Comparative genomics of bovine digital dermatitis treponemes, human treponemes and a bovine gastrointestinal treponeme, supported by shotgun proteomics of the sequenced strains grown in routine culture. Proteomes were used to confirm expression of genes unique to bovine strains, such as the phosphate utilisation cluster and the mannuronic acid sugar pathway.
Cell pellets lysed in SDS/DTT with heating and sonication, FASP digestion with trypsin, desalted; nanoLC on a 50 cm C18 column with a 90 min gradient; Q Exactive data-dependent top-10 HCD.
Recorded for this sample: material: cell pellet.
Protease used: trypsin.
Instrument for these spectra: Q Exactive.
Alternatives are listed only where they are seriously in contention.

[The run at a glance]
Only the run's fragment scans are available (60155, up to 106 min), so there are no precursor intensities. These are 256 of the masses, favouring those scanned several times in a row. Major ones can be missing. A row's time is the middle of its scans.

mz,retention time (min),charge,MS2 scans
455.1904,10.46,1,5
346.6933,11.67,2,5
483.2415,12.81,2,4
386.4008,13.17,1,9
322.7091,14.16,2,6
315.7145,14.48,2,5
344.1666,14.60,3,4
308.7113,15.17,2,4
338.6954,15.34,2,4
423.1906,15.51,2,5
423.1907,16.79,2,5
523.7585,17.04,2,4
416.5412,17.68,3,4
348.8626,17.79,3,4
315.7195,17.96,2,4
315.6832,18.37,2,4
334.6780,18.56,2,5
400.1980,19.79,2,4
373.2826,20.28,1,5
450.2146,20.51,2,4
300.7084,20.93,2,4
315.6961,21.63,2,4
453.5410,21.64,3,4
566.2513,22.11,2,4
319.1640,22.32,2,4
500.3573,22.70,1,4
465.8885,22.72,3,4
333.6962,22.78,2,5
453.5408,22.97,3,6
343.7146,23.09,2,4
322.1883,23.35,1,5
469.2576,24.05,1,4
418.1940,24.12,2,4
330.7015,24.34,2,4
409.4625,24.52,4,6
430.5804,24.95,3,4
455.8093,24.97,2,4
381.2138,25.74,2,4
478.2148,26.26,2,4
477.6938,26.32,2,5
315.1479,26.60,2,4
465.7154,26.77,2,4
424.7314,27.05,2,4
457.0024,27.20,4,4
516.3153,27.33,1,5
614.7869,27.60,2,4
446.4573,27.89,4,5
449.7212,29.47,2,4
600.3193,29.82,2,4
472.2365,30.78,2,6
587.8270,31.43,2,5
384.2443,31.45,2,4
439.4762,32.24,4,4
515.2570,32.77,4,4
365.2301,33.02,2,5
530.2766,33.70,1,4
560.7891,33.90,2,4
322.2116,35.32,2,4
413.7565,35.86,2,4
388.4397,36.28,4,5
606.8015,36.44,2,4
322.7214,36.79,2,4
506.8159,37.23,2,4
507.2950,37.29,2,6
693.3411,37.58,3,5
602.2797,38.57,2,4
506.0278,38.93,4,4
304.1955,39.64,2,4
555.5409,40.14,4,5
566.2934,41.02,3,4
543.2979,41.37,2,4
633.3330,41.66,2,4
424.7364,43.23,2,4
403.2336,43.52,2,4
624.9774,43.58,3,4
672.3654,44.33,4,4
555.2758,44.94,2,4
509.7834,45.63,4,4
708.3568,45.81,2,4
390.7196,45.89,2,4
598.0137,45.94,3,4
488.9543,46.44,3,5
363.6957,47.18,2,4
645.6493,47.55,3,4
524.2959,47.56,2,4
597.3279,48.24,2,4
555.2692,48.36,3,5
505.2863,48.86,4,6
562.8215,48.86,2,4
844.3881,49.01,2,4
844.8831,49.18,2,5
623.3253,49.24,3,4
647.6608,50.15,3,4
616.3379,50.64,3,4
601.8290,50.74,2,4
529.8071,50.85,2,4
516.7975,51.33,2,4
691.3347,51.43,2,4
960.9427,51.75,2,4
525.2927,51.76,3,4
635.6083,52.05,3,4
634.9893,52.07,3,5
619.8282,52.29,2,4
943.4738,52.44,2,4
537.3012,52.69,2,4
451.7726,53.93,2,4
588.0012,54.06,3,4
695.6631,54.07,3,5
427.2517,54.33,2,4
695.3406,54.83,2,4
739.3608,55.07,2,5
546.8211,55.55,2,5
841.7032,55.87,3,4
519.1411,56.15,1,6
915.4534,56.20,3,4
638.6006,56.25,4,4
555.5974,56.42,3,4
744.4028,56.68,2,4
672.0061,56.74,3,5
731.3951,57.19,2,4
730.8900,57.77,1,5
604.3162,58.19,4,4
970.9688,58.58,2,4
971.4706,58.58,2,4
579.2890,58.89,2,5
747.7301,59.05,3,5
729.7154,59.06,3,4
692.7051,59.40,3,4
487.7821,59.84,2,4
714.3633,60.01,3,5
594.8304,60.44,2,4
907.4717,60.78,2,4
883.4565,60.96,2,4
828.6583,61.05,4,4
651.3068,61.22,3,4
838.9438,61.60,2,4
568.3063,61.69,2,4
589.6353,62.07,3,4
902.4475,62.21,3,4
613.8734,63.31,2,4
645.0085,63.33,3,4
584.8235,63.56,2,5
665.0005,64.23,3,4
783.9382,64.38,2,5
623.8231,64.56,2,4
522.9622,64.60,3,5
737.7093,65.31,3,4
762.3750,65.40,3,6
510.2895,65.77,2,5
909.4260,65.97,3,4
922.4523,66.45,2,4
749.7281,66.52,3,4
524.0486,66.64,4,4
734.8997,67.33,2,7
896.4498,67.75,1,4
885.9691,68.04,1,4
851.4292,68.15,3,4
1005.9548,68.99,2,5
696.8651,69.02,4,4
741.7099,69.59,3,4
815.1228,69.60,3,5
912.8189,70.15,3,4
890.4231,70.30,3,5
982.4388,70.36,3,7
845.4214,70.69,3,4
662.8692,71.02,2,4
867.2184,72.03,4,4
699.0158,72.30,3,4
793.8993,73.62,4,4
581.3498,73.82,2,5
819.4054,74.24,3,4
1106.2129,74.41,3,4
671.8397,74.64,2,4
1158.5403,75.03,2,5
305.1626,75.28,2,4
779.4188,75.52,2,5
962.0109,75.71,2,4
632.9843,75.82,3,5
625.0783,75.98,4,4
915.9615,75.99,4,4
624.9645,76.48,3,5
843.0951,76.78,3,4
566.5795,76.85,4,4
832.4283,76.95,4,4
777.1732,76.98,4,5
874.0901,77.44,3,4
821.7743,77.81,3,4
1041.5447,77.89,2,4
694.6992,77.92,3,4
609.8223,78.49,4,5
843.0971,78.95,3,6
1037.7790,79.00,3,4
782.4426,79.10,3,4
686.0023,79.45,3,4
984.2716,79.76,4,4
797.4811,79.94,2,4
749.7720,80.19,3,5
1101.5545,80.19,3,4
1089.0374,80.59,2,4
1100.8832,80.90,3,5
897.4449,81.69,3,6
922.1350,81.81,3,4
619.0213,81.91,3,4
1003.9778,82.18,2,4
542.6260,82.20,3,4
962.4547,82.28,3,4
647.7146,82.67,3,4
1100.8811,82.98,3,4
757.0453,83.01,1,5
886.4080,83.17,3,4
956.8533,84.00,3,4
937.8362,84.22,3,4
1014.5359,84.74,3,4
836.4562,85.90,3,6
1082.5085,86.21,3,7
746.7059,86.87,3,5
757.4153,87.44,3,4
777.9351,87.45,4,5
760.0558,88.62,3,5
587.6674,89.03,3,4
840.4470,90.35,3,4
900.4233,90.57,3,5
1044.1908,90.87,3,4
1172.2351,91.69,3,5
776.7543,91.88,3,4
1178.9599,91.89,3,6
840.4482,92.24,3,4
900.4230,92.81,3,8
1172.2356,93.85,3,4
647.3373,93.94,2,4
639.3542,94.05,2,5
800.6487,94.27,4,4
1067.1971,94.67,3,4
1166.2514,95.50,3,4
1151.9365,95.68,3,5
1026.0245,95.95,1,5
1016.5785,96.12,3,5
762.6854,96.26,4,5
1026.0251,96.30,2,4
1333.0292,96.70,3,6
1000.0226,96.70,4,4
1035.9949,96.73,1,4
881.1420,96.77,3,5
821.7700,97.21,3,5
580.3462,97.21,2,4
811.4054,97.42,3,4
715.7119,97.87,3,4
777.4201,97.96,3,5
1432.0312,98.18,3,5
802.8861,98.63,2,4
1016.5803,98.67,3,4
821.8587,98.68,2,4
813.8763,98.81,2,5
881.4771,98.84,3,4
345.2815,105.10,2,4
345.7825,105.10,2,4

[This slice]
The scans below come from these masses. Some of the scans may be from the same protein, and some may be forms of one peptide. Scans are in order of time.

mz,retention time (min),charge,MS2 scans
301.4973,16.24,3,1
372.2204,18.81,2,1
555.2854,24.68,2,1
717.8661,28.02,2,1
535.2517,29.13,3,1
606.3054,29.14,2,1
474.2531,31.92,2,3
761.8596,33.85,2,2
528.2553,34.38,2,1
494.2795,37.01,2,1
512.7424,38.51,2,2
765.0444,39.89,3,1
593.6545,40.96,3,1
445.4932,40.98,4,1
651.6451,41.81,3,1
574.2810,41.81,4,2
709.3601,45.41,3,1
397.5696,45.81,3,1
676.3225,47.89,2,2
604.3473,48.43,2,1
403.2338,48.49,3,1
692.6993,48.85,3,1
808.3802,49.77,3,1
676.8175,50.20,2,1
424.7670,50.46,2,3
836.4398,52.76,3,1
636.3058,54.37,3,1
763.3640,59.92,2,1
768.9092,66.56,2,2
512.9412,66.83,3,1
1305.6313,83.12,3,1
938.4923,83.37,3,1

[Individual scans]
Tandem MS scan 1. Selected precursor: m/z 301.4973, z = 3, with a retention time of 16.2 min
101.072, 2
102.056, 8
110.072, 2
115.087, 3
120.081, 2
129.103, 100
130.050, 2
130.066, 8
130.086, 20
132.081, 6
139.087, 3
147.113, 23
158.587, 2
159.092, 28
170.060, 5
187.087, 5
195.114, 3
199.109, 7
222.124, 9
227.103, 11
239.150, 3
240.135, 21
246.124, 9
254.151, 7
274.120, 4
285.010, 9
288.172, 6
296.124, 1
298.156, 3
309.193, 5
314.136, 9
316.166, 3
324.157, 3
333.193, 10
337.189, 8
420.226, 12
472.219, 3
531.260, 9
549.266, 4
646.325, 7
Identified fragments: 101.072 is a1, 102.056 is immonium E, 129.103 is y1-H2O, 130.086 is y1-NH3, 147.113 is y1, 158.587 is y2-NH3++, 159.092 is immonium W, 239.150 is b2-H2O, 240.135 is b2-NH3, 296.124 is internal PES-H2O, 314.136 is internal PES, 316.166 is y2-NH3, 333.193 is y2, 337.189 is b3-NH3, 420.226 is y3, 531.260 is y4-H2O, 549.266 is y4, 646.325 is y5
Top hit: QKPESWK
Confidence in the match: high, 99%
Alternatives: none found

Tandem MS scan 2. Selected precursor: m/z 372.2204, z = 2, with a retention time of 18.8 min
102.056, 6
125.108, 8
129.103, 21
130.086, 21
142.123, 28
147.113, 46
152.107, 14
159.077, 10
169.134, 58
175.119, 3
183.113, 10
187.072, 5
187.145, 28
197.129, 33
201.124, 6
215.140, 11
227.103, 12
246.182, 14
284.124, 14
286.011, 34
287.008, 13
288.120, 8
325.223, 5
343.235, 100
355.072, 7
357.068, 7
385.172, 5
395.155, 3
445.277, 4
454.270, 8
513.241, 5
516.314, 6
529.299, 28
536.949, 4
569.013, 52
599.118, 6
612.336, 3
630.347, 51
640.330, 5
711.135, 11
Identified fragments: 102.056 is immonium E, 129.103 is y1-H2O, 130.086 is y1-NH3, 147.113 is y1, 159.077 is internal TG, 187.072 is internal GE, 187.145 is a2, 197.129 is b2-H2O, 215.140 is b2, 227.103 is internal EP, 246.182 is y2, 284.124 is internal GEP, 288.120 is internal TGE, 325.223 is y3-H2O, 343.235 is y3, 385.172 is internal TGEP, 454.270 is y4-H2O, 529.299 is y5, 612.336 is y6-H2O, 630.347 is y6
Top hit: LTGEPVK
Confidence in the match: high, 99%
Alternatives: none found

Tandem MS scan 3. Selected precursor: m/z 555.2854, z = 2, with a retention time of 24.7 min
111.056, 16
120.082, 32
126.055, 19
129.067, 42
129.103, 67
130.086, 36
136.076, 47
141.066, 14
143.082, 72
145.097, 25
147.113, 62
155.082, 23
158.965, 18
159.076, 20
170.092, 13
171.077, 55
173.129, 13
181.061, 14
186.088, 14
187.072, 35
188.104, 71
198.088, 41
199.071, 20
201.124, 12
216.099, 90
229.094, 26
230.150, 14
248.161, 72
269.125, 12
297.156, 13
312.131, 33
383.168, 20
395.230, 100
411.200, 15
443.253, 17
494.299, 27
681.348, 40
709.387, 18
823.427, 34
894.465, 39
Identified fragments: 120.082 is immonium F, 129.103 is y1-H2O, 130.086 is y1-NH3, 147.113 is y1, 173.129 is internal TV-CO, 186.088 is internal AN, 188.104 is a2, 198.088 is b2-H2O, 199.071 is b2-NH3, 201.124 is internal TV, 216.099 is b2, 229.094 is internal NN, 230.150 is y2-H2O, 248.161 is y2, 269.125 is b3-H2O, 383.168 is b4-H2O, 395.230 is y3, 494.299 is y4, 709.387 is y6, 823.427 is y7, 894.465 is y8
Top hit: NTANNTVFTK
Confidence in the match: high, 99%
Alternatives: none found

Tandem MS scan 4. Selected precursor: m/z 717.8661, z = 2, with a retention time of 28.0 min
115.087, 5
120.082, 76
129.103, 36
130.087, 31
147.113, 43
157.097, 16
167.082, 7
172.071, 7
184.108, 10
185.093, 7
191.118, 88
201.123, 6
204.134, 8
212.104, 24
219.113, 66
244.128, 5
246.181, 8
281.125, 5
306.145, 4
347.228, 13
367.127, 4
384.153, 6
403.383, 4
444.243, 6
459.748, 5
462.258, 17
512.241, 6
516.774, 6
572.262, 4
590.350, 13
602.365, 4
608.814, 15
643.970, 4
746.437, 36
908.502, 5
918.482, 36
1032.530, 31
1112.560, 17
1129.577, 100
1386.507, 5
Identified fragments: 120.082 is immonium F, 129.103 is y1-H2O, 130.087 is y1-NH3, 147.113 is y1, 157.097 is internal GV, 167.082 is internal SP-H2O, 172.071 is internal NG, 184.108 is internal PN-CO, 185.093 is internal SP, 191.118 is a2, 201.123 is internal TV, 212.104 is internal PN, 219.113 is b2, 244.128 is internal KD, 246.181 is y2, 306.145 is b3, 347.228 is y3, 384.153 is internal PNGD, 444.243 is y4-H2O, 459.748 is y9++, 462.258 is y4, 516.774 is y10++, 590.350 is y5, 608.814 is y12++, 746.437 is y7, 918.482 is y9, 1032.530 is y10, 1112.560 is y11-NH3, 1129.577 is y11
Top hit: AFSPNGDGVKDTVK
Confidence in the match: high, 99%
Alternatives: none found

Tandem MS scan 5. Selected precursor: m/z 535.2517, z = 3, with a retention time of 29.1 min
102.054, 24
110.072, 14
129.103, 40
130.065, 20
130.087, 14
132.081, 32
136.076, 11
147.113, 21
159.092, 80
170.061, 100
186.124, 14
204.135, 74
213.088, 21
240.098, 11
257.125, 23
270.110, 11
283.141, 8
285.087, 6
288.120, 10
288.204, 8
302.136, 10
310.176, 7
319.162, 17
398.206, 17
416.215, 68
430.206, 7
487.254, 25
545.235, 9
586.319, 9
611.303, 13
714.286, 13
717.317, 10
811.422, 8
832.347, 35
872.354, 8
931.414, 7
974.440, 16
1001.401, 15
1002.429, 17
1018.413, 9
Identified fragments: 102.054 is immonium E, 129.103 is y1-H2O, 130.087 is y1-NH3, 147.113 is y1, 159.092 is immonium W, 186.124 is y2-H2O, 204.135 is y2, 213.088 is internal PD, 270.110 is internal PDG, 288.120 is internal TGE, 302.136 is y3-NH3, 319.162 is y3, 398.206 is y4-H2O, 416.215 is y4, 430.206 is internal DGRT, 487.254 is y5, 586.319 is y6, 714.286 is b6-NH3, 872.354 is b8-NH3, 1001.401 is b9-NH3, 1018.413 is b9
Top hit: WDGRTDTGEVAPDGK
Confidence in the match: high, 99%
Alternatives: none found

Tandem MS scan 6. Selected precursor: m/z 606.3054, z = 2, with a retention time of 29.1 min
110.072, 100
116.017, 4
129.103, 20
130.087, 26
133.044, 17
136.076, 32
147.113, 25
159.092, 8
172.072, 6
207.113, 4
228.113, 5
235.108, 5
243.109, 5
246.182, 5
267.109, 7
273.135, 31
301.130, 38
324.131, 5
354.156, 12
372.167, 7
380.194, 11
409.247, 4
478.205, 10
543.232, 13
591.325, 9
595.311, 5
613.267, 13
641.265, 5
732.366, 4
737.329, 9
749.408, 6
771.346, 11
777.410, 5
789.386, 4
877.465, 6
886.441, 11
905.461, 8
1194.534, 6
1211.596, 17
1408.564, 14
Identified fragments: 129.103 is y1-H2O, 130.087 is y1-NH3, 133.044 is immonium C(cam), 136.076 is immonium Y, 147.113 is y1, 159.092 is immonium W, 380.194 is b6-H2O++, 591.325 is b5, 749.408 is a6, 777.410 is b6, 877.465 is a7, 905.461 is b7, 1211.596 is prec
Top hit: RYVTAWQC(+57.02)K
Confidence in the match: high, 99%
Alternatives: none found

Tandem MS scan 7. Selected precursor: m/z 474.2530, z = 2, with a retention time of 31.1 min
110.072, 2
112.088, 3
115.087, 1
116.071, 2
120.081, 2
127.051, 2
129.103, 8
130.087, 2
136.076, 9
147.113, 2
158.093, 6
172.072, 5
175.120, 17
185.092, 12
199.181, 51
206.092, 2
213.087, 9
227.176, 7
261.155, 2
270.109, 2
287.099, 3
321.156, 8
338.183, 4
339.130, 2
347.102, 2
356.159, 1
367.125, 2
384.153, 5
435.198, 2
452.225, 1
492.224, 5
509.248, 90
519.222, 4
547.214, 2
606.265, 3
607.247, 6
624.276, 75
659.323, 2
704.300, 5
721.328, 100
Identified fragments: 112.088 is immonium R-NH3, 136.076 is immonium Y, 158.093 is y1-NH3, 172.072 is internal GN, 175.120 is y1, 185.092 is internal PD-CO, 199.181 is a2, 213.087 is internal PD, 227.176 is b2, 270.109 is internal PDG, 287.099 is internal DGN, 321.156 is y2-NH3, 338.183 is y2, 384.153 is internal PDGN, 435.198 is y3-NH3, 452.225 is y3, 492.224 is y4-NH3, 509.248 is y4, 547.214 is internal PDGNY, 606.265 is y5-H2O, 607.247 is y5-NH3, 624.276 is y5, 704.300 is y6-NH3, 721.328 is y6
Top hit: ILPDGNYR
Confidence in the match: high, 99%
Alternatives: none found

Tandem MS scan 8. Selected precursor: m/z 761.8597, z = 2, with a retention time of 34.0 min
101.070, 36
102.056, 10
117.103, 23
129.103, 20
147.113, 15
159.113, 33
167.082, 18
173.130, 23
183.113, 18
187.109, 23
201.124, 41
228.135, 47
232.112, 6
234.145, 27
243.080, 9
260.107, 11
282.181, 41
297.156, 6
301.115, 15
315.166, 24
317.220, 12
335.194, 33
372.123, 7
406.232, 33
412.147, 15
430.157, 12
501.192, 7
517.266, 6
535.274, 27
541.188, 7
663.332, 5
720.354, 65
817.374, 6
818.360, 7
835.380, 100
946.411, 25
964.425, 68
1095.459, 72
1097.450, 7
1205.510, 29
Identified fragments: 102.056 is immonium E, 129.103 is y1-H2O, 147.113 is y1, 159.113 is internal SV-CO, 173.130 is a2, 183.113 is b2-H2O, 187.109 is internal SV, 201.124 is b2, 228.135 is internal VQ, 232.112 is internal QM-CO, 234.145 is y2, 260.107 is internal QM, 282.181 is b3-H2O, 297.156 is internal SVQ-H2O, 301.115 is internal N(+0.98)GQ, 315.166 is internal SVQ, 335.194 is y3, 406.232 is y4, 430.157 is internal EN(+0.98)GQ, 517.266 is y5-H2O, 535.274 is y5, 663.332 is y6, 720.354 is y7, 817.374 is y8-H2O, 818.360 is y8-NH3, 835.380 is y8, 946.411 is y9-H2O, 964.425 is y9, 1095.459 is y10, 1205.510 is y11-H2O
Top hit: LSVQMEN(+0.98)GQEATSK
Confidence in the match: high, 99%
Alternatives: none found

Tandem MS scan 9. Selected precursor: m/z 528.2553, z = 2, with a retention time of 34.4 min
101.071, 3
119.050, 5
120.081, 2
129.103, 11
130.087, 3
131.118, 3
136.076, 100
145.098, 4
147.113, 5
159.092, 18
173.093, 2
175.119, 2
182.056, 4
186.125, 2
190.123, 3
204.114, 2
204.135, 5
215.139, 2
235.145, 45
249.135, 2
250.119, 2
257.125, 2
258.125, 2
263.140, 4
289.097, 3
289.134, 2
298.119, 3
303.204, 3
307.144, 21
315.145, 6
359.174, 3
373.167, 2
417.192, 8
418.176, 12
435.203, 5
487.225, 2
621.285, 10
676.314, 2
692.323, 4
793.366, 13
Identified fragments: 101.071 is immonium Q, 129.103 is y1-H2O, 130.087 is y1-NH3, 136.076 is immonium Y, 145.098 is internal TA-CO, 147.113 is y1, 159.092 is immonium W, 173.093 is internal TA, 235.145 is a2, 258.125 is internal AW, 263.140 is b2, 289.097 is internal QC(+57.02), 289.134 is y2-H2O, 307.144 is y2, 315.145 is internal WQ, 359.174 is internal TAW, 417.192 is y3-H2O, 418.176 is y3-NH3, 435.203 is y3, 621.285 is y4, 692.323 is y5, 793.366 is y6
Top hit: YVTAWQC(+57.02)K
Confidence in the match: high, 99%
Alternatives: none found

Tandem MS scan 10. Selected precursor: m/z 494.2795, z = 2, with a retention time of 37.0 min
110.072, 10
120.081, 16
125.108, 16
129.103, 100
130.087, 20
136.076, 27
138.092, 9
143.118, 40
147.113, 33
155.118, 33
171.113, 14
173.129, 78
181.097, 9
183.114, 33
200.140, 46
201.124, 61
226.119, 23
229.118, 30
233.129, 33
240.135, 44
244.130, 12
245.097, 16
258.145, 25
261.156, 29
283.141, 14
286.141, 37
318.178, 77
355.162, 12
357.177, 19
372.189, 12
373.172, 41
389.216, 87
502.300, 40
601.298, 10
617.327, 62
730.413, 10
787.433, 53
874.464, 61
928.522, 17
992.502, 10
Identified fragments: 129.103 is y1-H2O, 130.087 is y1-NH3, 143.118 is internal GI-CO, 147.113 is y1, 171.113 is internal GI, 173.129 is a2, 183.114 is b2-H2O, 201.124 is b2, 229.118 is internal ID, 240.135 is b3-H2O, 244.130 is y2-NH3, 258.145 is b3, 261.156 is y2, 286.141 is internal GID, 318.178 is y3, 357.177 is internal DIAG, 372.189 is y4-NH3, 373.172 is internal SGID, 389.216 is y4, 502.300 is y5, 617.327 is y6, 730.413 is y7, 787.433 is y8, 874.464 is y9
Top hit: LSGIDIAGNK
Confidence in the match: high, 99%
Alternatives: none found

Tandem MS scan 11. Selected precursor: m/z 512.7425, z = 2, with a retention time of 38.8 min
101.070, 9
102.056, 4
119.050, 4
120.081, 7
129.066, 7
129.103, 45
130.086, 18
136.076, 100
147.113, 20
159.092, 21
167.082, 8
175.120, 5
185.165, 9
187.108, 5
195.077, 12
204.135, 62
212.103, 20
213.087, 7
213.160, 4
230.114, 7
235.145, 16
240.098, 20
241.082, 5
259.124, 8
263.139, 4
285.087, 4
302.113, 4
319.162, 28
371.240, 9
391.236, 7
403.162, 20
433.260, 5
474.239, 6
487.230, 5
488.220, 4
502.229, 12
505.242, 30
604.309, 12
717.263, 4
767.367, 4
Identified fragments: 101.070 is a1, 102.056 is immonium E, 129.103 is y1-H2O, 130.086 is y1-NH3, 136.076 is immonium Y, 147.113 is y1, 159.092 is immonium W, 187.108 is y2-NH3, 204.135 is y2, 230.114 is a2, 235.145 is internal YV-CO, 240.098 is b2-H2O, 241.082 is b2-NH3, 263.139 is internal YV, 302.113 is internal WD, 319.162 is y3, 403.162 is b3-H2O, 487.230 is y4-H2O, 488.220 is y4-NH3, 502.229 is b4-H2O, 505.242 is y4, 604.309 is y5, 767.367 is y6
Top hit: QEYVWDGK
Confidence in the match: high, 99%
Alternatives: none found

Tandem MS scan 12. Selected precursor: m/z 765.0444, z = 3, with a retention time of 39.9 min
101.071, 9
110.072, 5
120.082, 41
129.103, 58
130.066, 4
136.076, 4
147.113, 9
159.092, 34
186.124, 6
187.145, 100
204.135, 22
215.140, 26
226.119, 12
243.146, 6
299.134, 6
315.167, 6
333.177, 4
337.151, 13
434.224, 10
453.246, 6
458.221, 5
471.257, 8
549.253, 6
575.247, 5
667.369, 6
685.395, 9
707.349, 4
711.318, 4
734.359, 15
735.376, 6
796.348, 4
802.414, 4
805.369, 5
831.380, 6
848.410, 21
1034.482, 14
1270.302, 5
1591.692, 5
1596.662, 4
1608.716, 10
Identified fragments: 120.082 is immonium F, 129.103 is y1-H2O, 147.113 is y1, 159.092 is immonium W, 186.124 is y2-H2O, 187.145 is a2, 204.135 is y2, 215.140 is b2, 243.146 is internal NK, 299.134 is internal PSN, 315.167 is y3-H2O, 333.177 is y3, 434.224 is y4, 458.221 is b4, 471.257 is internal ENKV, 549.253 is y5, 575.247 is internal PSNFE, 667.369 is b6-H2O, 685.395 is b6, 734.359 is y7, 796.348 is y14-NH3++, 831.380 is y8-NH3, 848.410 is y8, 1034.482 is y9, 1591.692 is y14-NH3, 1608.716 is y14
Top hit: TLENKVPSNFEWNGKDTEGK
Confidence in the match: high, 99%
Alternatives: none found

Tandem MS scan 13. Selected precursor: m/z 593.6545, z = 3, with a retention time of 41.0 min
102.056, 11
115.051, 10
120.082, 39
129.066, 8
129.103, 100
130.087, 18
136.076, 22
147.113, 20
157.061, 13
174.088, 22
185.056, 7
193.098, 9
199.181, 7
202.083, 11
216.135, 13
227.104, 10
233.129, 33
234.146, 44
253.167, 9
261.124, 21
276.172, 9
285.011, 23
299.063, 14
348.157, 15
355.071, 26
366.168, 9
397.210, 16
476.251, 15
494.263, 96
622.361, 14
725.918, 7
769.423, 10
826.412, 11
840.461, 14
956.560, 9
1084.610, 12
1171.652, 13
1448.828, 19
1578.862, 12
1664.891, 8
Identified fragments: 102.056 is immonium E, 120.082 is immonium F, 129.103 is y1-H2O, 130.087 is y1-NH3, 136.076 is immonium Y, 147.113 is y1, 174.088 is a2, 185.056 is b2-NH3, 202.083 is b2, 216.135 is y2-H2O, 227.104 is internal PE, 233.129 is internal PY-CO, 234.146 is y2, 261.124 is internal PY, 276.172 is internal FK, 348.157 is internal PYS, 397.210 is y3, 476.251 is y4-H2O, 494.263 is y4, 622.361 is y5, 769.423 is y6, 826.412 is b7, 840.461 is y7, 1448.828 is y12, 1664.891 is y14
Top hit: NSELRPELAFKPYSK
Confidence in the match: high, 99%
Alternatives: none found

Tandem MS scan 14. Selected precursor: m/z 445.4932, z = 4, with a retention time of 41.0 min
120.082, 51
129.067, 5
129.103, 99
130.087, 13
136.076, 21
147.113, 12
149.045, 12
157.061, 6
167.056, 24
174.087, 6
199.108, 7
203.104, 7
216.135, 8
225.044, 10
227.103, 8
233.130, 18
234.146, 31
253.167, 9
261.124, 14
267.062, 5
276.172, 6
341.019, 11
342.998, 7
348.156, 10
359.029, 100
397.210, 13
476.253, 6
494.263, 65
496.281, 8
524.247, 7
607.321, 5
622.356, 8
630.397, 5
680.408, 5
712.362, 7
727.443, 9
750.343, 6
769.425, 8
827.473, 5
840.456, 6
Same neutral mass as scan 13, in a different charge state and at about the same time. Shared peaks include that scan's y1, y2, y3, y4, y5, y6 and y7.
Identified fragments: 120.082 is immonium F, 129.103 is y1-H2O, 130.087 is y1-NH3, 136.076 is immonium Y, 147.113 is y1, 174.087 is a2, 199.108 is y3++, 216.135 is y2-H2O, 234.146 is y2, 348.156 is internal PYS, 397.210 is y3, 476.253 is y4-H2O, 494.263 is y4, 622.356 is y5, 769.425 is y6, 840.456 is y7
Top hit: NSELRPELAFKPYSK
Confidence in the match: high, 99%
Alternatives: none found

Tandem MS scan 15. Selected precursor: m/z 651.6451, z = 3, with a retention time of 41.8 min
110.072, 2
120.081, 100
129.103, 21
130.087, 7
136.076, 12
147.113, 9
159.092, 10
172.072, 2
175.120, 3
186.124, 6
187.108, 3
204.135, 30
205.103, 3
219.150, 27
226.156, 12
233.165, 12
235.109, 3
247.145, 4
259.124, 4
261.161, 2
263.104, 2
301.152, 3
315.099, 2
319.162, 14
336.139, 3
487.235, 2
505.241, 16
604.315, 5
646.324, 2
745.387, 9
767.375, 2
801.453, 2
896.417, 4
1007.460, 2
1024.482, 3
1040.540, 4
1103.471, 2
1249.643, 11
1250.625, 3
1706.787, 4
Relative to scan 11, this peptide measures about 928.44 Da heavier. Recurring here: that scan's y1, y2, y3, y4, y5 and y6.
Identified fragments: 120.081 is immonium F, 129.103 is y1-H2O, 130.087 is y1-NH3, 136.076 is immonium Y, 147.113 is y1, 159.092 is immonium W, 172.072 is internal GN, 186.124 is y2-H2O, 187.108 is y2-NH3, 204.135 is y2, 219.150 is a2, 226.156 is internal PK, 235.109 is internal FD-CO, 247.145 is b2, 263.104 is internal FD, 301.152 is y3-H2O, 319.162 is y3, 487.235 is y4-H2O, 505.241 is y4, 604.315 is y5, 646.324 is internal PKQEY, 745.387 is internal PKQEYV, 767.375 is y6, 896.417 is y7, 1024.482 is y8, 1706.787 is y15
Top hit: VFDGNGNPKQEYVWDGK
Confidence in the match: high, 99%
Alternatives: none found

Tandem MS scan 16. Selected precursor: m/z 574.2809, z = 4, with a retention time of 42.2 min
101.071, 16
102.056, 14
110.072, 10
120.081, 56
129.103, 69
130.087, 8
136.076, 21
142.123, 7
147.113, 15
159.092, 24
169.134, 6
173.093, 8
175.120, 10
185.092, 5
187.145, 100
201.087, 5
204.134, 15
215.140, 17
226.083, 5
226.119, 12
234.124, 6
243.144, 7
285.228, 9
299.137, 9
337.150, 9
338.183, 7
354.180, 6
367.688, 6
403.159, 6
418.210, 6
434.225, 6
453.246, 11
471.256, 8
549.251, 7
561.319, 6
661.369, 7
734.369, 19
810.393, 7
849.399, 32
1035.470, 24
Against scan 12, the neutral mass is about 0.98 Da heavier. Recurring here: scan 12's b2, y1, y2, y4, y5 and y7. Moved by the same mass: that scan's y8 to 849.399, y9 to 1035.470.
Identified fragments: 102.056 is immonium E, 120.081 is immonium F, 129.103 is y1-H2O, 130.087 is y1-NH3, 147.113 is y1, 159.092 is immonium W, 185.092 is internal PS, 187.145 is a2, 204.134 is y2, 215.140 is b2, 243.144 is internal NK, 299.137 is internal PSN, 367.688 is y7++, 434.225 is y4, 471.256 is internal ENKV, 549.251 is y5, 734.369 is y7, 849.399 is y8, 1035.470 is y9
Top hit: TLENKVPSNFEWN(+0.98)GKDTEGK
Confidence in the match: fairly high, 90%
Alternatives: none found

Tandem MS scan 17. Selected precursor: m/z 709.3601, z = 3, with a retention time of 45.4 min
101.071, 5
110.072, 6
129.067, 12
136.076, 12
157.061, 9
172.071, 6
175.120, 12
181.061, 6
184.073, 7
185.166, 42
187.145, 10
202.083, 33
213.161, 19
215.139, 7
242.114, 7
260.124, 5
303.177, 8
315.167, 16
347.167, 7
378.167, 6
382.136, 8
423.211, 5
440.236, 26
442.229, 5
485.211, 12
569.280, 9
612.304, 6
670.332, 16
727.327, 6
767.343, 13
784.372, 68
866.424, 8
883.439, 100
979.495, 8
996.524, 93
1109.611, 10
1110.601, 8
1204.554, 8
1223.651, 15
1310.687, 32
Identified fragments: 101.071 is a2, 110.072 is immonium H, 129.067 is b2, 172.071 is internal GN, 175.120 is y1, 184.073 is internal NS-H2O, 185.166 is internal IV-CO, 187.145 is internal TL-CO, 202.083 is internal NS, 213.161 is internal IV, 215.139 is internal TL, 242.114 is internal SAT-H2O, 260.124 is internal SAT, 303.177 is y2, 315.167 is internal LSN, 423.211 is y3-NH3, 440.236 is y3, 442.229 is y7++, 569.280 is y4, 670.332 is y5, 767.343 is y6-NH3, 784.372 is y6, 866.424 is y7-NH3, 883.439 is y7, 979.495 is y8-NH3, 996.524 is y8, 1109.611 is y9, 1223.651 is y10, 1310.687 is y11
Top hit: AGNSNSATLSNIIVNTEHQR
Confidence in the match: high, 99%
Alternatives: none found

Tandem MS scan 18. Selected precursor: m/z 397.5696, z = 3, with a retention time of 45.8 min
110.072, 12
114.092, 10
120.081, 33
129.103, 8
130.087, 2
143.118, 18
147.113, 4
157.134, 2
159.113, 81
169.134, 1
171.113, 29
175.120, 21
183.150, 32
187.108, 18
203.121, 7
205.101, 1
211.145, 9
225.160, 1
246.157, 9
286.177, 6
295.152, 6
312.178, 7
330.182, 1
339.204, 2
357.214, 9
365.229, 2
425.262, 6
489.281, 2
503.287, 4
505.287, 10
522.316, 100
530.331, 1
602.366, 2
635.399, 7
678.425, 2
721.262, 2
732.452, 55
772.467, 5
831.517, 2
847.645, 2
Identified fragments: 120.081 is immonium F, 175.120 is y1, 205.101 is b2, 246.157 is y2, 357.214 is internal LKD, 489.281 is y4, 522.316 is y10++, 602.366 is y5, 772.467 is y7
Top hit: FGTLGILKDAR
Confidence in the match: high, 99%
Alternatives: none found

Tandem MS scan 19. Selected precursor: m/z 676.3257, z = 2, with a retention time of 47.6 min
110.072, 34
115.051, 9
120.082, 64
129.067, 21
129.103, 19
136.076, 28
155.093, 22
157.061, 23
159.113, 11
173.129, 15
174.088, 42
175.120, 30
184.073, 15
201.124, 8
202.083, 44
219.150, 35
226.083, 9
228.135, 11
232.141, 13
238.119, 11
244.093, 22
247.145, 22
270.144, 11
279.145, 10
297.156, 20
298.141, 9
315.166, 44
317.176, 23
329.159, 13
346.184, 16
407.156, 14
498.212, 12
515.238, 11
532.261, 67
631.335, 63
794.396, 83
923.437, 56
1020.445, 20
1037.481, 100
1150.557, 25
Identified fragments: 136.076 is immonium Y, 173.129 is internal SL-CO, 174.088 is a2, 175.120 is y1, 184.073 is b2-H2O, 201.124 is internal SL, 202.083 is b2, 226.083 is internal NE-H2O, 228.135 is internal LN, 232.141 is y2, 244.093 is internal NE, 297.156 is b3-H2O, 298.141 is b3-NH3, 315.166 is b3, 329.159 is y3-NH3, 346.184 is y3, 407.156 is internal NEY, 515.238 is y4-NH3, 532.261 is y4, 631.335 is y5, 794.396 is y6, 923.437 is y7, 1020.445 is y8-NH3, 1037.481 is y8, 1150.557 is y9
Top hit: NSLNEYVWNGR
Confidence in the match: high, 99%
Alternatives: none found

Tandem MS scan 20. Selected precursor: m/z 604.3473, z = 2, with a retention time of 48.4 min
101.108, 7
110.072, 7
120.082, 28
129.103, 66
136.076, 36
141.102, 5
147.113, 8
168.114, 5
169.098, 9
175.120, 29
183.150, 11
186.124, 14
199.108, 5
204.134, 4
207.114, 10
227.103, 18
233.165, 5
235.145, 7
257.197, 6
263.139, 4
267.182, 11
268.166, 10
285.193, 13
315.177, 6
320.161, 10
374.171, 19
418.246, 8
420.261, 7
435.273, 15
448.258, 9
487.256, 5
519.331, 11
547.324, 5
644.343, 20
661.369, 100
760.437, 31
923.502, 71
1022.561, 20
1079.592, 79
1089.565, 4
Identified fragments: 101.108 is a1, 120.082 is immonium F, 136.076 is immonium Y, 168.114 is b2-H2O, 169.098 is b2-NH3, 175.120 is y1, 186.124 is b2, 199.108 is internal PE-CO, 227.103 is internal PE, 235.145 is internal VY-CO, 257.197 is a3, 263.139 is internal VY, 267.182 is b3-H2O, 268.166 is b3-NH3, 285.193 is b3, 320.161 is internal GVY, 374.171 is internal PEF, 418.246 is y3-NH3, 420.261 is a4, 435.273 is y3, 448.258 is b4, 487.256 is internal PEFL, 519.331 is a5, 547.324 is b5, 644.343 is y5-NH3, 661.369 is y5, 760.437 is y6, 923.502 is y7, 1022.561 is y8, 1079.592 is y9
Top hit: KGVYVPEFLR
Confidence in the match: high, 99%
Alternatives: none found

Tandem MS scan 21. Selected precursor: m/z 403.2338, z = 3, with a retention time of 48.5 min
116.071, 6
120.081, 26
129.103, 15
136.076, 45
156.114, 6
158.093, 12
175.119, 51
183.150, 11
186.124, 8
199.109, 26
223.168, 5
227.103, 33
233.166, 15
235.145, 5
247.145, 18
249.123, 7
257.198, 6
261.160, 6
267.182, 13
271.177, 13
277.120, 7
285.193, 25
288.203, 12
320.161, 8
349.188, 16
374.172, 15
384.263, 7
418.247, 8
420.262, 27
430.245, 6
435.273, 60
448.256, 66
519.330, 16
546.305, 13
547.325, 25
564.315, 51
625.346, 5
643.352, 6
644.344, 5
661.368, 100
Same neutral mass as scan 20, in a different charge state and at about the same time. The peaks in common include that scan's b2, b3, b4, b5, y1, y3 and y5.
Identified fragments: 120.081 is immonium F, 136.076 is immonium Y, 158.093 is y1-NH3, 175.119 is y1, 186.124 is b2, 199.109 is internal PE-CO, 227.103 is internal PE, 233.166 is internal FL-CO, 249.123 is internal EF-CO, 257.198 is a3, 261.160 is internal FL, 267.182 is b3-H2O, 271.177 is y2-NH3, 277.120 is internal EF, 285.193 is b3, 288.203 is y2, 320.161 is internal GVY, 374.172 is internal PEF, 418.247 is y3-NH3, 420.262 is a4, 430.245 is b4-H2O, 435.273 is y3, 448.256 is b4, 519.330 is a5, 546.305 is y4-H2O, 547.325 is b5, 564.315 is y4, 643.352 is y5-H2O, 644.344 is y5-NH3, 661.368 is y5
Top hit: KGVYVPEFLR
Confidence in the match: high, 99%
Alternatives: none found

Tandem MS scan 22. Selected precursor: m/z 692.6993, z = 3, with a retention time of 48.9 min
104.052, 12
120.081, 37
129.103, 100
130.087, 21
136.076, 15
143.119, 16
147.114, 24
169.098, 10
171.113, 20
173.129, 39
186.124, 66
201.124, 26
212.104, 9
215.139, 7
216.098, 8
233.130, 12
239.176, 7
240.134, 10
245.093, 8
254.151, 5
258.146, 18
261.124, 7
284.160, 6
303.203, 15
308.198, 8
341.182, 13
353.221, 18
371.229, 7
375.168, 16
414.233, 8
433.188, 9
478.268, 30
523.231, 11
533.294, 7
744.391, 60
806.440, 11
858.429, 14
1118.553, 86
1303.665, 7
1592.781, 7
Identified fragments: 104.052 is immonium M, 129.103 is y1-H2O, 130.087 is y1-NH3, 136.076 is immonium Y, 143.119 is a2, 147.114 is y1, 171.113 is b2, 173.129 is internal IS-CO, 186.124 is internal GK, 201.124 is internal IS, 212.104 is internal NP, 215.139 is internal LT, 216.098 is internal NT, 233.130 is internal PY-CO, 258.146 is y5-H2O++, 261.124 is internal PY, 303.203 is y3, 353.221 is b4-H2O, 371.229 is b4, 375.168 is internal PYN, 414.233 is y4-H2O, 533.294 is y5, 744.391 is y7, 858.429 is y8, 1118.553 is y10, 1303.665 is y12, 1592.781 is y15
Top hit: LGISLTGMGKPYNPNTEGVK
Confidence in the match: fairly high, 95%
Alternatives: none found

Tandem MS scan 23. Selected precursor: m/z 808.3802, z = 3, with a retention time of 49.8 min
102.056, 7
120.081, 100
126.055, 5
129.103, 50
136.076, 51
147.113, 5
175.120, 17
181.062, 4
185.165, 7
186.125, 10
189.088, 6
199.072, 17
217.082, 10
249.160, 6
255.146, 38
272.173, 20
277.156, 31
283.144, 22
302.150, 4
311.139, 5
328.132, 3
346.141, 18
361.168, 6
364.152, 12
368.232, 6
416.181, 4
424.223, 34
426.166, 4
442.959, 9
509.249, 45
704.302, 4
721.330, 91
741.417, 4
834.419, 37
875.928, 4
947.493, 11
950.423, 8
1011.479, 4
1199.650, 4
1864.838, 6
Relative to scan 7, this peptide measures about 1475.63 Da heavier. Recurring here: scan 7's y1, y4 and y6.
Identified fragments: 102.056 is a1, 120.081 is immonium F, 136.076 is immonium Y, 175.120 is y1, 186.125 is internal GK, 189.088 is a2, 199.072 is b2-H2O, 217.082 is b2, 283.144 is internal FY-CO, 311.139 is internal FY, 346.141 is b3-H2O, 361.168 is y6++, 364.152 is b3, 416.181 is internal DGKD, 426.166 is internal YFD, 509.249 is y4, 704.302 is y6-NH3, 721.330 is y6, 834.419 is y7, 947.493 is y8
Top hit: ESFYFDGKDDSGKILPDGNYR
Confidence in the match: fairly high, 90%
Alternatives: none found

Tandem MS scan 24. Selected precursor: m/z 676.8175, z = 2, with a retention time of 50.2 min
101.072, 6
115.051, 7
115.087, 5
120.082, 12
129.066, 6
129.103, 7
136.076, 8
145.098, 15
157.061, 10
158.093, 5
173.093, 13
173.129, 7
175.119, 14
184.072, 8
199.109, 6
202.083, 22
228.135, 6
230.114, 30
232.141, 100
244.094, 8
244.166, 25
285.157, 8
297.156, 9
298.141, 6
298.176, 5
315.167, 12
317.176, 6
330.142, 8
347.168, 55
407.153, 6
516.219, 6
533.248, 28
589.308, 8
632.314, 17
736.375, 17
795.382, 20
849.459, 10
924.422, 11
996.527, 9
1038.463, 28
Relative to scan 19, the neutral mass is about 0.98 Da heavier. Recurring here: that scan's b2, b3, y1 and y2. Shifted by that mass: scan 19's y3 to 347.168, y4 to 533.248, y5 to 632.314, y6 to 795.382, y7 to 924.422.
Identified fragments: 136.076 is immonium Y, 158.093 is y1-NH3, 175.119 is y1, 184.072 is b2-H2O, 202.083 is b2, 228.135 is internal LN, 232.141 is y2, 244.094 is internal NE, 297.156 is b3-H2O, 298.141 is b3-NH3, 315.167 is b3, 330.142 is y3-NH3, 347.168 is y3, 516.219 is y4-NH3, 533.248 is y4, 632.314 is y5, 795.382 is y6, 924.422 is y7, 1038.463 is y8
Top hit: NSLNEYVWN(+0.98)GR
Confidence in the match: high, 99%
Alternatives: none found

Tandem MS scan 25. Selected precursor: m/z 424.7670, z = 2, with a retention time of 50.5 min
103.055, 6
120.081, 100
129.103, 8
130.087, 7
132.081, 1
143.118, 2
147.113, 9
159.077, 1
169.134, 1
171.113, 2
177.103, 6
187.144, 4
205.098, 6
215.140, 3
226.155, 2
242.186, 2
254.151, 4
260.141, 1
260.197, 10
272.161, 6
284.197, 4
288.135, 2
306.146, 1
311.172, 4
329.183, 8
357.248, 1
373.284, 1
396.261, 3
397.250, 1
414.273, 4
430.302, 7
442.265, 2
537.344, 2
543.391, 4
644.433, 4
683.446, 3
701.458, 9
Against scan 18, the neutral mass is about 342.17 Da lighter. Recurring here: scan 18's b2. Moved by the same mass: that scan's y4 to 147.113 (y1 here), y5 to 260.197 (y2 here), y7 to 430.302 (y4 here).
Identified fragments: 120.081 is immonium F, 129.103 is y1-H2O, 130.087 is y1-NH3, 143.118 is internal LG-CO, 147.113 is y1, 159.077 is internal GT, 171.113 is internal LG, 177.103 is a2, 187.144 is internal TL-CO, 205.098 is b2, 215.140 is internal TL, 242.186 is y2-H2O, 254.151 is internal GTL-H2O, 260.197 is y2, 272.161 is internal GTL, 284.197 is internal LGI, 288.135 is b3-H2O, 306.146 is b3, 329.183 is internal GTLG, 373.284 is y3, 430.302 is y4, 543.391 is y5, 644.433 is y6, 683.446 is y7-H2O, 701.458 is y7
Top hit: FGTLGILK
Confidence in the match: high, 99%
Alternatives: none found

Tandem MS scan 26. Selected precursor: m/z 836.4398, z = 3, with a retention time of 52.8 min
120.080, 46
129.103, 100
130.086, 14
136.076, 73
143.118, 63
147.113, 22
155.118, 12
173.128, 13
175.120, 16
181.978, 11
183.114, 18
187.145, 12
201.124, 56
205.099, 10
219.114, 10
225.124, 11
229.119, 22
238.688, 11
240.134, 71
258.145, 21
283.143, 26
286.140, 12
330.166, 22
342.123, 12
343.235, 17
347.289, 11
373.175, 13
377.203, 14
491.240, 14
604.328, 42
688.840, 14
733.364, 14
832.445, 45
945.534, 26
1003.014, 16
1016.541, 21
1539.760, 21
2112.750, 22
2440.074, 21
Compared with scan 10, this peptide measures about 1519.75 Da heavier. Shared peaks include that scan's b2, b3 and y1.
Identified fragments: 129.103 is y1-H2O, 130.086 is y1-NH3, 136.076 is immonium Y, 147.113 is y1, 173.128 is a2, 183.114 is b2-H2O, 201.124 is b2, 229.119 is internal ID, 240.134 is b3-H2O, 258.145 is b3, 286.140 is internal GID, 377.203 is y3, 491.240 is y4, 604.328 is y5, 733.364 is y6, 832.445 is y7, 945.534 is y8, 1003.014 is y19-NH3++
Top hit: LSGIDIAGNKGYSNTAIVELNTEK
Confidence in the match: fairly high, 90%
Alternatives: none found

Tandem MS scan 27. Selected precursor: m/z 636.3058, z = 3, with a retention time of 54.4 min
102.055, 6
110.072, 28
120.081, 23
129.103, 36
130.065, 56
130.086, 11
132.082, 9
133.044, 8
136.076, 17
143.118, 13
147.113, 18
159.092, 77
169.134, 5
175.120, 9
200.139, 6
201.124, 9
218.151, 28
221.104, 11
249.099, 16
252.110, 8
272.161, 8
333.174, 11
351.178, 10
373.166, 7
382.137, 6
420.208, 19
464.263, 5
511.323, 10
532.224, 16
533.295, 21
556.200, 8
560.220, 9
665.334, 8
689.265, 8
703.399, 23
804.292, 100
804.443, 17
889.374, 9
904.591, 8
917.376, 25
Identified fragments: 102.055 is immonium E, 110.072 is immonium H, 129.103 is y1-H2O, 130.086 is y1-NH3, 147.113 is y1, 159.092 is immonium W, 200.139 is y2-H2O, 201.124 is y2-NH3, 218.151 is y2, 221.104 is a2, 249.099 is b2, 272.161 is internal TGI, 333.174 is y3, 382.137 is internal HED, 420.208 is y4, 532.224 is a5, 533.295 is y5, 560.220 is b5, 665.334 is y12-H2O++, 689.265 is b6, 703.399 is y7, 804.292 is b7, 804.443 is y8, 917.376 is b8
Top hit: (-17.03)-QHSSHEDLWTGIISDAK
Confidence in the match: high, 99%
Alternatives: none found

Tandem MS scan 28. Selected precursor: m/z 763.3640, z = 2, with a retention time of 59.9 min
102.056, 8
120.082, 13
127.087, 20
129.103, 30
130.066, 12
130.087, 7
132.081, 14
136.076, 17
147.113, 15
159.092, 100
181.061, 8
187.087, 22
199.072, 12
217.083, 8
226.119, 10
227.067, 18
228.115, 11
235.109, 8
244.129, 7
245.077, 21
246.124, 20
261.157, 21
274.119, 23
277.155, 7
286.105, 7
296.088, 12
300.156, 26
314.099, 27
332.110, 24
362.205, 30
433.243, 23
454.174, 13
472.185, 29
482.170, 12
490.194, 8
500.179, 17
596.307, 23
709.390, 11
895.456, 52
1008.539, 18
Identified fragments: 102.056 is a1, 129.103 is y1-H2O, 130.087 is y1-NH3, 136.076 is immonium Y, 147.113 is y1, 159.092 is immonium W, 217.083 is a2, 227.067 is b2-H2O, 235.109 is internal YA, 244.129 is y2-NH3, 245.077 is b2, 246.124 is internal SW-CO, 261.157 is y2, 274.119 is internal SW, 277.155 is internal IY, 300.156 is internal IGE, 314.099 is b3-H2O, 332.110 is b3, 362.205 is y3, 433.243 is y4, 500.179 is b4-H2O, 596.307 is y5, 709.390 is y6, 895.456 is y8, 1008.539 is y9
Top hit: EDSWIGEIYATNK
Confidence in the match: high, 99%
Alternatives: none found

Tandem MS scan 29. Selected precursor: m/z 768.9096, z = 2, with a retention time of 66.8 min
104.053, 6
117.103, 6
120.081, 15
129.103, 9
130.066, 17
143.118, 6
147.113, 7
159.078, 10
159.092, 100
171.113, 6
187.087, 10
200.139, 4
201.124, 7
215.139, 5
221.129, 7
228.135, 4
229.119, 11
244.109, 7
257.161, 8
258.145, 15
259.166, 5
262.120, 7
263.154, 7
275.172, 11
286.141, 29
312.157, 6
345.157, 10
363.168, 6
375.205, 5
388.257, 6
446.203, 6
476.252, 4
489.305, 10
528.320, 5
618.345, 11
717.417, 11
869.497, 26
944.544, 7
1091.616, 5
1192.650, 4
Identified fragments: 120.081 is immonium F, 129.103 is y1-H2O, 147.113 is y1, 159.078 is b2, 159.092 is immonium W, 200.139 is internal NL-CO, 201.124 is internal VE-CO, 215.139 is internal TI, 228.135 is internal NL, 229.119 is internal VE, 244.109 is internal GW, 257.161 is y2-H2O, 258.145 is y2-NH3, 262.120 is internal FN, 275.172 is y2, 345.157 is b3, 363.168 is internal TFN, 375.205 is internal FNL, 388.257 is y3, 446.203 is b4, 476.252 is internal TFNL, 489.305 is y4, 618.345 is y5, 717.417 is y6, 944.544 is y8, 1091.616 is y9, 1192.650 is y10
Top hit: TGWTFNLVETIQK
Confidence in the match: high, 99%
Alternatives: none found

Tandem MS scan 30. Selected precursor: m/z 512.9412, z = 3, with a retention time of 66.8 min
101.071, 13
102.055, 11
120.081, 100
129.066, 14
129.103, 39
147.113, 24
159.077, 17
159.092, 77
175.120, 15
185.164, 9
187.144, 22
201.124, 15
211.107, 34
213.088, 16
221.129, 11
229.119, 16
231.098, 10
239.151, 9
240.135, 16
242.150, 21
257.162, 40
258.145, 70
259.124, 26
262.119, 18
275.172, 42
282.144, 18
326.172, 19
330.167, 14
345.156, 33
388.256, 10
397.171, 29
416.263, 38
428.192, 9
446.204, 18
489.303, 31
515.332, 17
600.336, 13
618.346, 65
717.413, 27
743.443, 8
Same neutral mass as scan 29, in a different charge state and at about the same time. Shared peaks include scan 29's b3, b4, y1, y2, y3, y4, y5 and y6.
Identified fragments: 101.071 is immonium Q, 102.055 is immonium E, 120.081 is immonium F, 129.103 is y1-H2O, 147.113 is y1, 159.077 is b2, 159.092 is immonium W, 201.124 is internal VE-CO, 211.107 is internal VE-H2O, 213.088 is internal ET-H2O, 229.119 is internal VE, 231.098 is internal ET, 242.150 is internal IQ, 257.162 is y2-H2O, 258.145 is y2-NH3, 262.119 is internal FN, 275.172 is y2, 330.167 is internal VET, 345.156 is b3, 388.256 is y3, 428.192 is b4-H2O, 446.204 is b4, 489.303 is y4, 600.336 is y5-H2O, 618.346 is y5, 717.413 is y6
Top hit: TGWTFNLVETIQK
Confidence in the match: high, 99%
Alternatives: none found

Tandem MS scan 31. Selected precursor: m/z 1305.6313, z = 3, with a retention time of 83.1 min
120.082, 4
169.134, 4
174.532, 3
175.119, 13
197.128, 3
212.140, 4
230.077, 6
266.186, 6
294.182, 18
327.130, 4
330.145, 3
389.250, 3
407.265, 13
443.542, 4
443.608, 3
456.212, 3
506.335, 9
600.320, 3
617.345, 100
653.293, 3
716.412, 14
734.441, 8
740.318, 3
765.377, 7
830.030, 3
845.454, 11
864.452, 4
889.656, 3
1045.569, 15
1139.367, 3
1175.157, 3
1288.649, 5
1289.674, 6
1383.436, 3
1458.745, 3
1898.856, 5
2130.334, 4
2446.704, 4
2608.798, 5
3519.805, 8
Identified fragments: 120.082 is immonium F, 169.134 is internal PV-CO, 175.119 is y1, 197.128 is internal PV, 230.077 is b2, 294.182 is internal PPV, 327.130 is internal PND, 330.145 is internal PMT, 389.250 is y3, 407.265 is internal PPVI, 456.212 is internal PTEQ, 506.335 is internal PPVIV, 600.320 is y5-NH3, 617.345 is y5, 716.412 is y6, 765.377 is b7, 845.454 is y7, 864.452 is b8, 1045.569 is y9, 1288.649 is y11, 1458.745 is y13
Top hit: DNEPPVIVLDYPTEQAFSPNDDGIQDSLEVPMTIR
Confidence in the match: fairly high, 90%
Alternatives: none found

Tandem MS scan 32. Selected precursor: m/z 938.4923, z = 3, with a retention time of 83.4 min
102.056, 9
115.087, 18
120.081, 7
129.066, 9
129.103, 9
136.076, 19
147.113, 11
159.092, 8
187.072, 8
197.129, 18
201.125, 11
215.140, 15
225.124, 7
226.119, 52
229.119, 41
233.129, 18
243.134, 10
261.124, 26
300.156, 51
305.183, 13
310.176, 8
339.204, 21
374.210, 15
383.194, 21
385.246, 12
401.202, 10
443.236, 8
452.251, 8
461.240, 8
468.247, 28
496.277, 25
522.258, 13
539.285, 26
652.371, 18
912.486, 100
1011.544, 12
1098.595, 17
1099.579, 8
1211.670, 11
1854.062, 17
Identified fragments: 102.056 is immonium E, 120.081 is immonium F, 129.103 is y1-H2O, 136.076 is immonium Y, 147.113 is y1, 187.072 is internal DA, 197.129 is internal VP, 201.125 is a2, 215.140 is internal IT, 225.124 is internal LE-H2O, 226.119 is internal PQ, 229.119 is b2, 233.129 is internal YP-CO, 243.134 is internal LE, 261.124 is internal YP, 300.156 is b3, 305.183 is y3, 339.204 is internal PQL, 374.210 is internal PYL, 401.202 is internal DAIT, 452.251 is y4, 461.240 is internal PYLS, 468.247 is internal PQLE, 496.277 is b5-H2O, 522.258 is y5-NH3, 539.285 is y5, 652.371 is y6, 912.486 is y8, 1011.544 is y9, 1098.595 is y10, 1211.670 is y11
Top hit: IDAITIDTEYPQLEISVPYLSFSAK
Confidence in the match: fairly high, 90%
Alternatives: none found

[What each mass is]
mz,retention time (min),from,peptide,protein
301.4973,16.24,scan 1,QKPESWK,OmpA family protein (A0A0B7GVL3)
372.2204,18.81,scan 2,LTGEPVK,OmpA family protein (A0A0B7GVL3)
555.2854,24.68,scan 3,NTANNTVFTK,OmpA family protein (A0A0B7GVL3)
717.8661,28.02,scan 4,AFSPNGDGVKDTVK,OmpA family protein (A0A0B7GVL3)
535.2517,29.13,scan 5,WDGRTDTGEVAPDGK,OmpA family protein (A0A0B7GVL3)
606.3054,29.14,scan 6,RYVTAWQC(+57.02)K,OmpA family protein (A0A0B7GVL3)
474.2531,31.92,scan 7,ILPDGNYR,OmpA family protein (A0A0B7GVL3)
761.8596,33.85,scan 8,LSVQMEN(+0.98)GQEATSK,OmpA family protein (A0A0B7GVL3)
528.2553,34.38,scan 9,YVTAWQC(+57.02)K,OmpA family protein (A0A0B7GVL3)
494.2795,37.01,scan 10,LSGIDIAGNK,OmpA family protein (A0A0B7GVL3)
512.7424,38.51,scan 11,QEYVWDGK,OmpA family protein (A0A0B7GVL3)
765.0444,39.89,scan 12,TLENKVPSNFEWNGKDTEGK,OmpA family protein (A0A0B7GVL3)
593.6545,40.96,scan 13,NSELRPELAFKPYSK,OmpA family protein (A0A0B7GVL3)
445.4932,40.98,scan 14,NSELRPELAFKPYSK,OmpA family protein (A0A0B7GVL3)
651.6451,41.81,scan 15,VFDGNGNPKQEYVWDGK,OmpA family protein (A0A0B7GVL3)
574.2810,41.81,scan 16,TLENKVPSNFEWN(+0.98)GKDTEGK,OmpA family protein (A0A0B7GVL3)
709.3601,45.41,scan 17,AGNSNSATLSNIIVNTEHQR,OmpA family protein (A0A0B7GVL3)
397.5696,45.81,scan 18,FGTLGILKDAR,OmpA family protein (A0A0B7GVL3)
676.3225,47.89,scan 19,NSLNEYVWNGR,OmpA family protein (A0A0B7GVL3)
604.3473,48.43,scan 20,KGVYVPEFLR,OmpA family protein (A0A0B7GVL3)
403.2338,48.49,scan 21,KGVYVPEFLR,OmpA family protein (A0A0B7GVL3)
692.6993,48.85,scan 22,LGISLTGMGKPYNPNTEGVK,OmpA family protein (A0A0B7GVL3)
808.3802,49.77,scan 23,ESFYFDGKDDSGKILPDGNYR,OmpA family protein (A0A0B7GVL3)
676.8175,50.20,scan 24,NSLNEYVWN(+0.98)GR,OmpA family protein (A0A0B7GVL3)
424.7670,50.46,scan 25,FGTLGILK,OmpA family protein (A0A0B7GVL3)
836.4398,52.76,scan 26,LSGIDIAGNKGYSNTAIVELNTEK,OmpA family protein (A0A0B7GVL3)
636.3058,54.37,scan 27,(-17.03)-QHSSHEDLWTGIISDAK,OmpA family protein (A0A0B7GVL3)
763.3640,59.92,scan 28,EDSWIGEIYATNK,OmpA family protein (A0A0B7GVL3)
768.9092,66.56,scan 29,TGWTFNLVETIQK,OmpA family protein (A0A0B7GVL3)
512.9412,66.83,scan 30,TGWTFNLVETIQK,OmpA family protein (A0A0B7GVL3)
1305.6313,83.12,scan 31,DNEPPVIVLDYPTEQAFSPNDDGIQDSLEVPMTIR,OmpA family protein (A0A0B7GVL3)
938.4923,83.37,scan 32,IDAITIDTEYPQLEISVPYLSFSAK,OmpA family protein (A0A0B7GVL3)

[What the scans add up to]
- Scans 1, 2, 3, 4, 5, 6, 7, 8, 9, 10, 11, 12, 13, 14, 15, 16, 17, 18, 19, 20, 21, 22, 23, 24, 25, 26, 27, 28, 29, 30, 31 and 32: 27 peptides of OmpA family protein (TPHV1_20129, A0A0B7GVL3, Treponema phagedenis). These scans cover residues 170-200, 261-273, 295-316, 333-367, 370-378, 414-438, 511-540, 557-576, 585-598, 633-653, 711-723, 727-733, 739-749, 765-788, 840-856, 872-910 and 922-938 of its 1347 residues.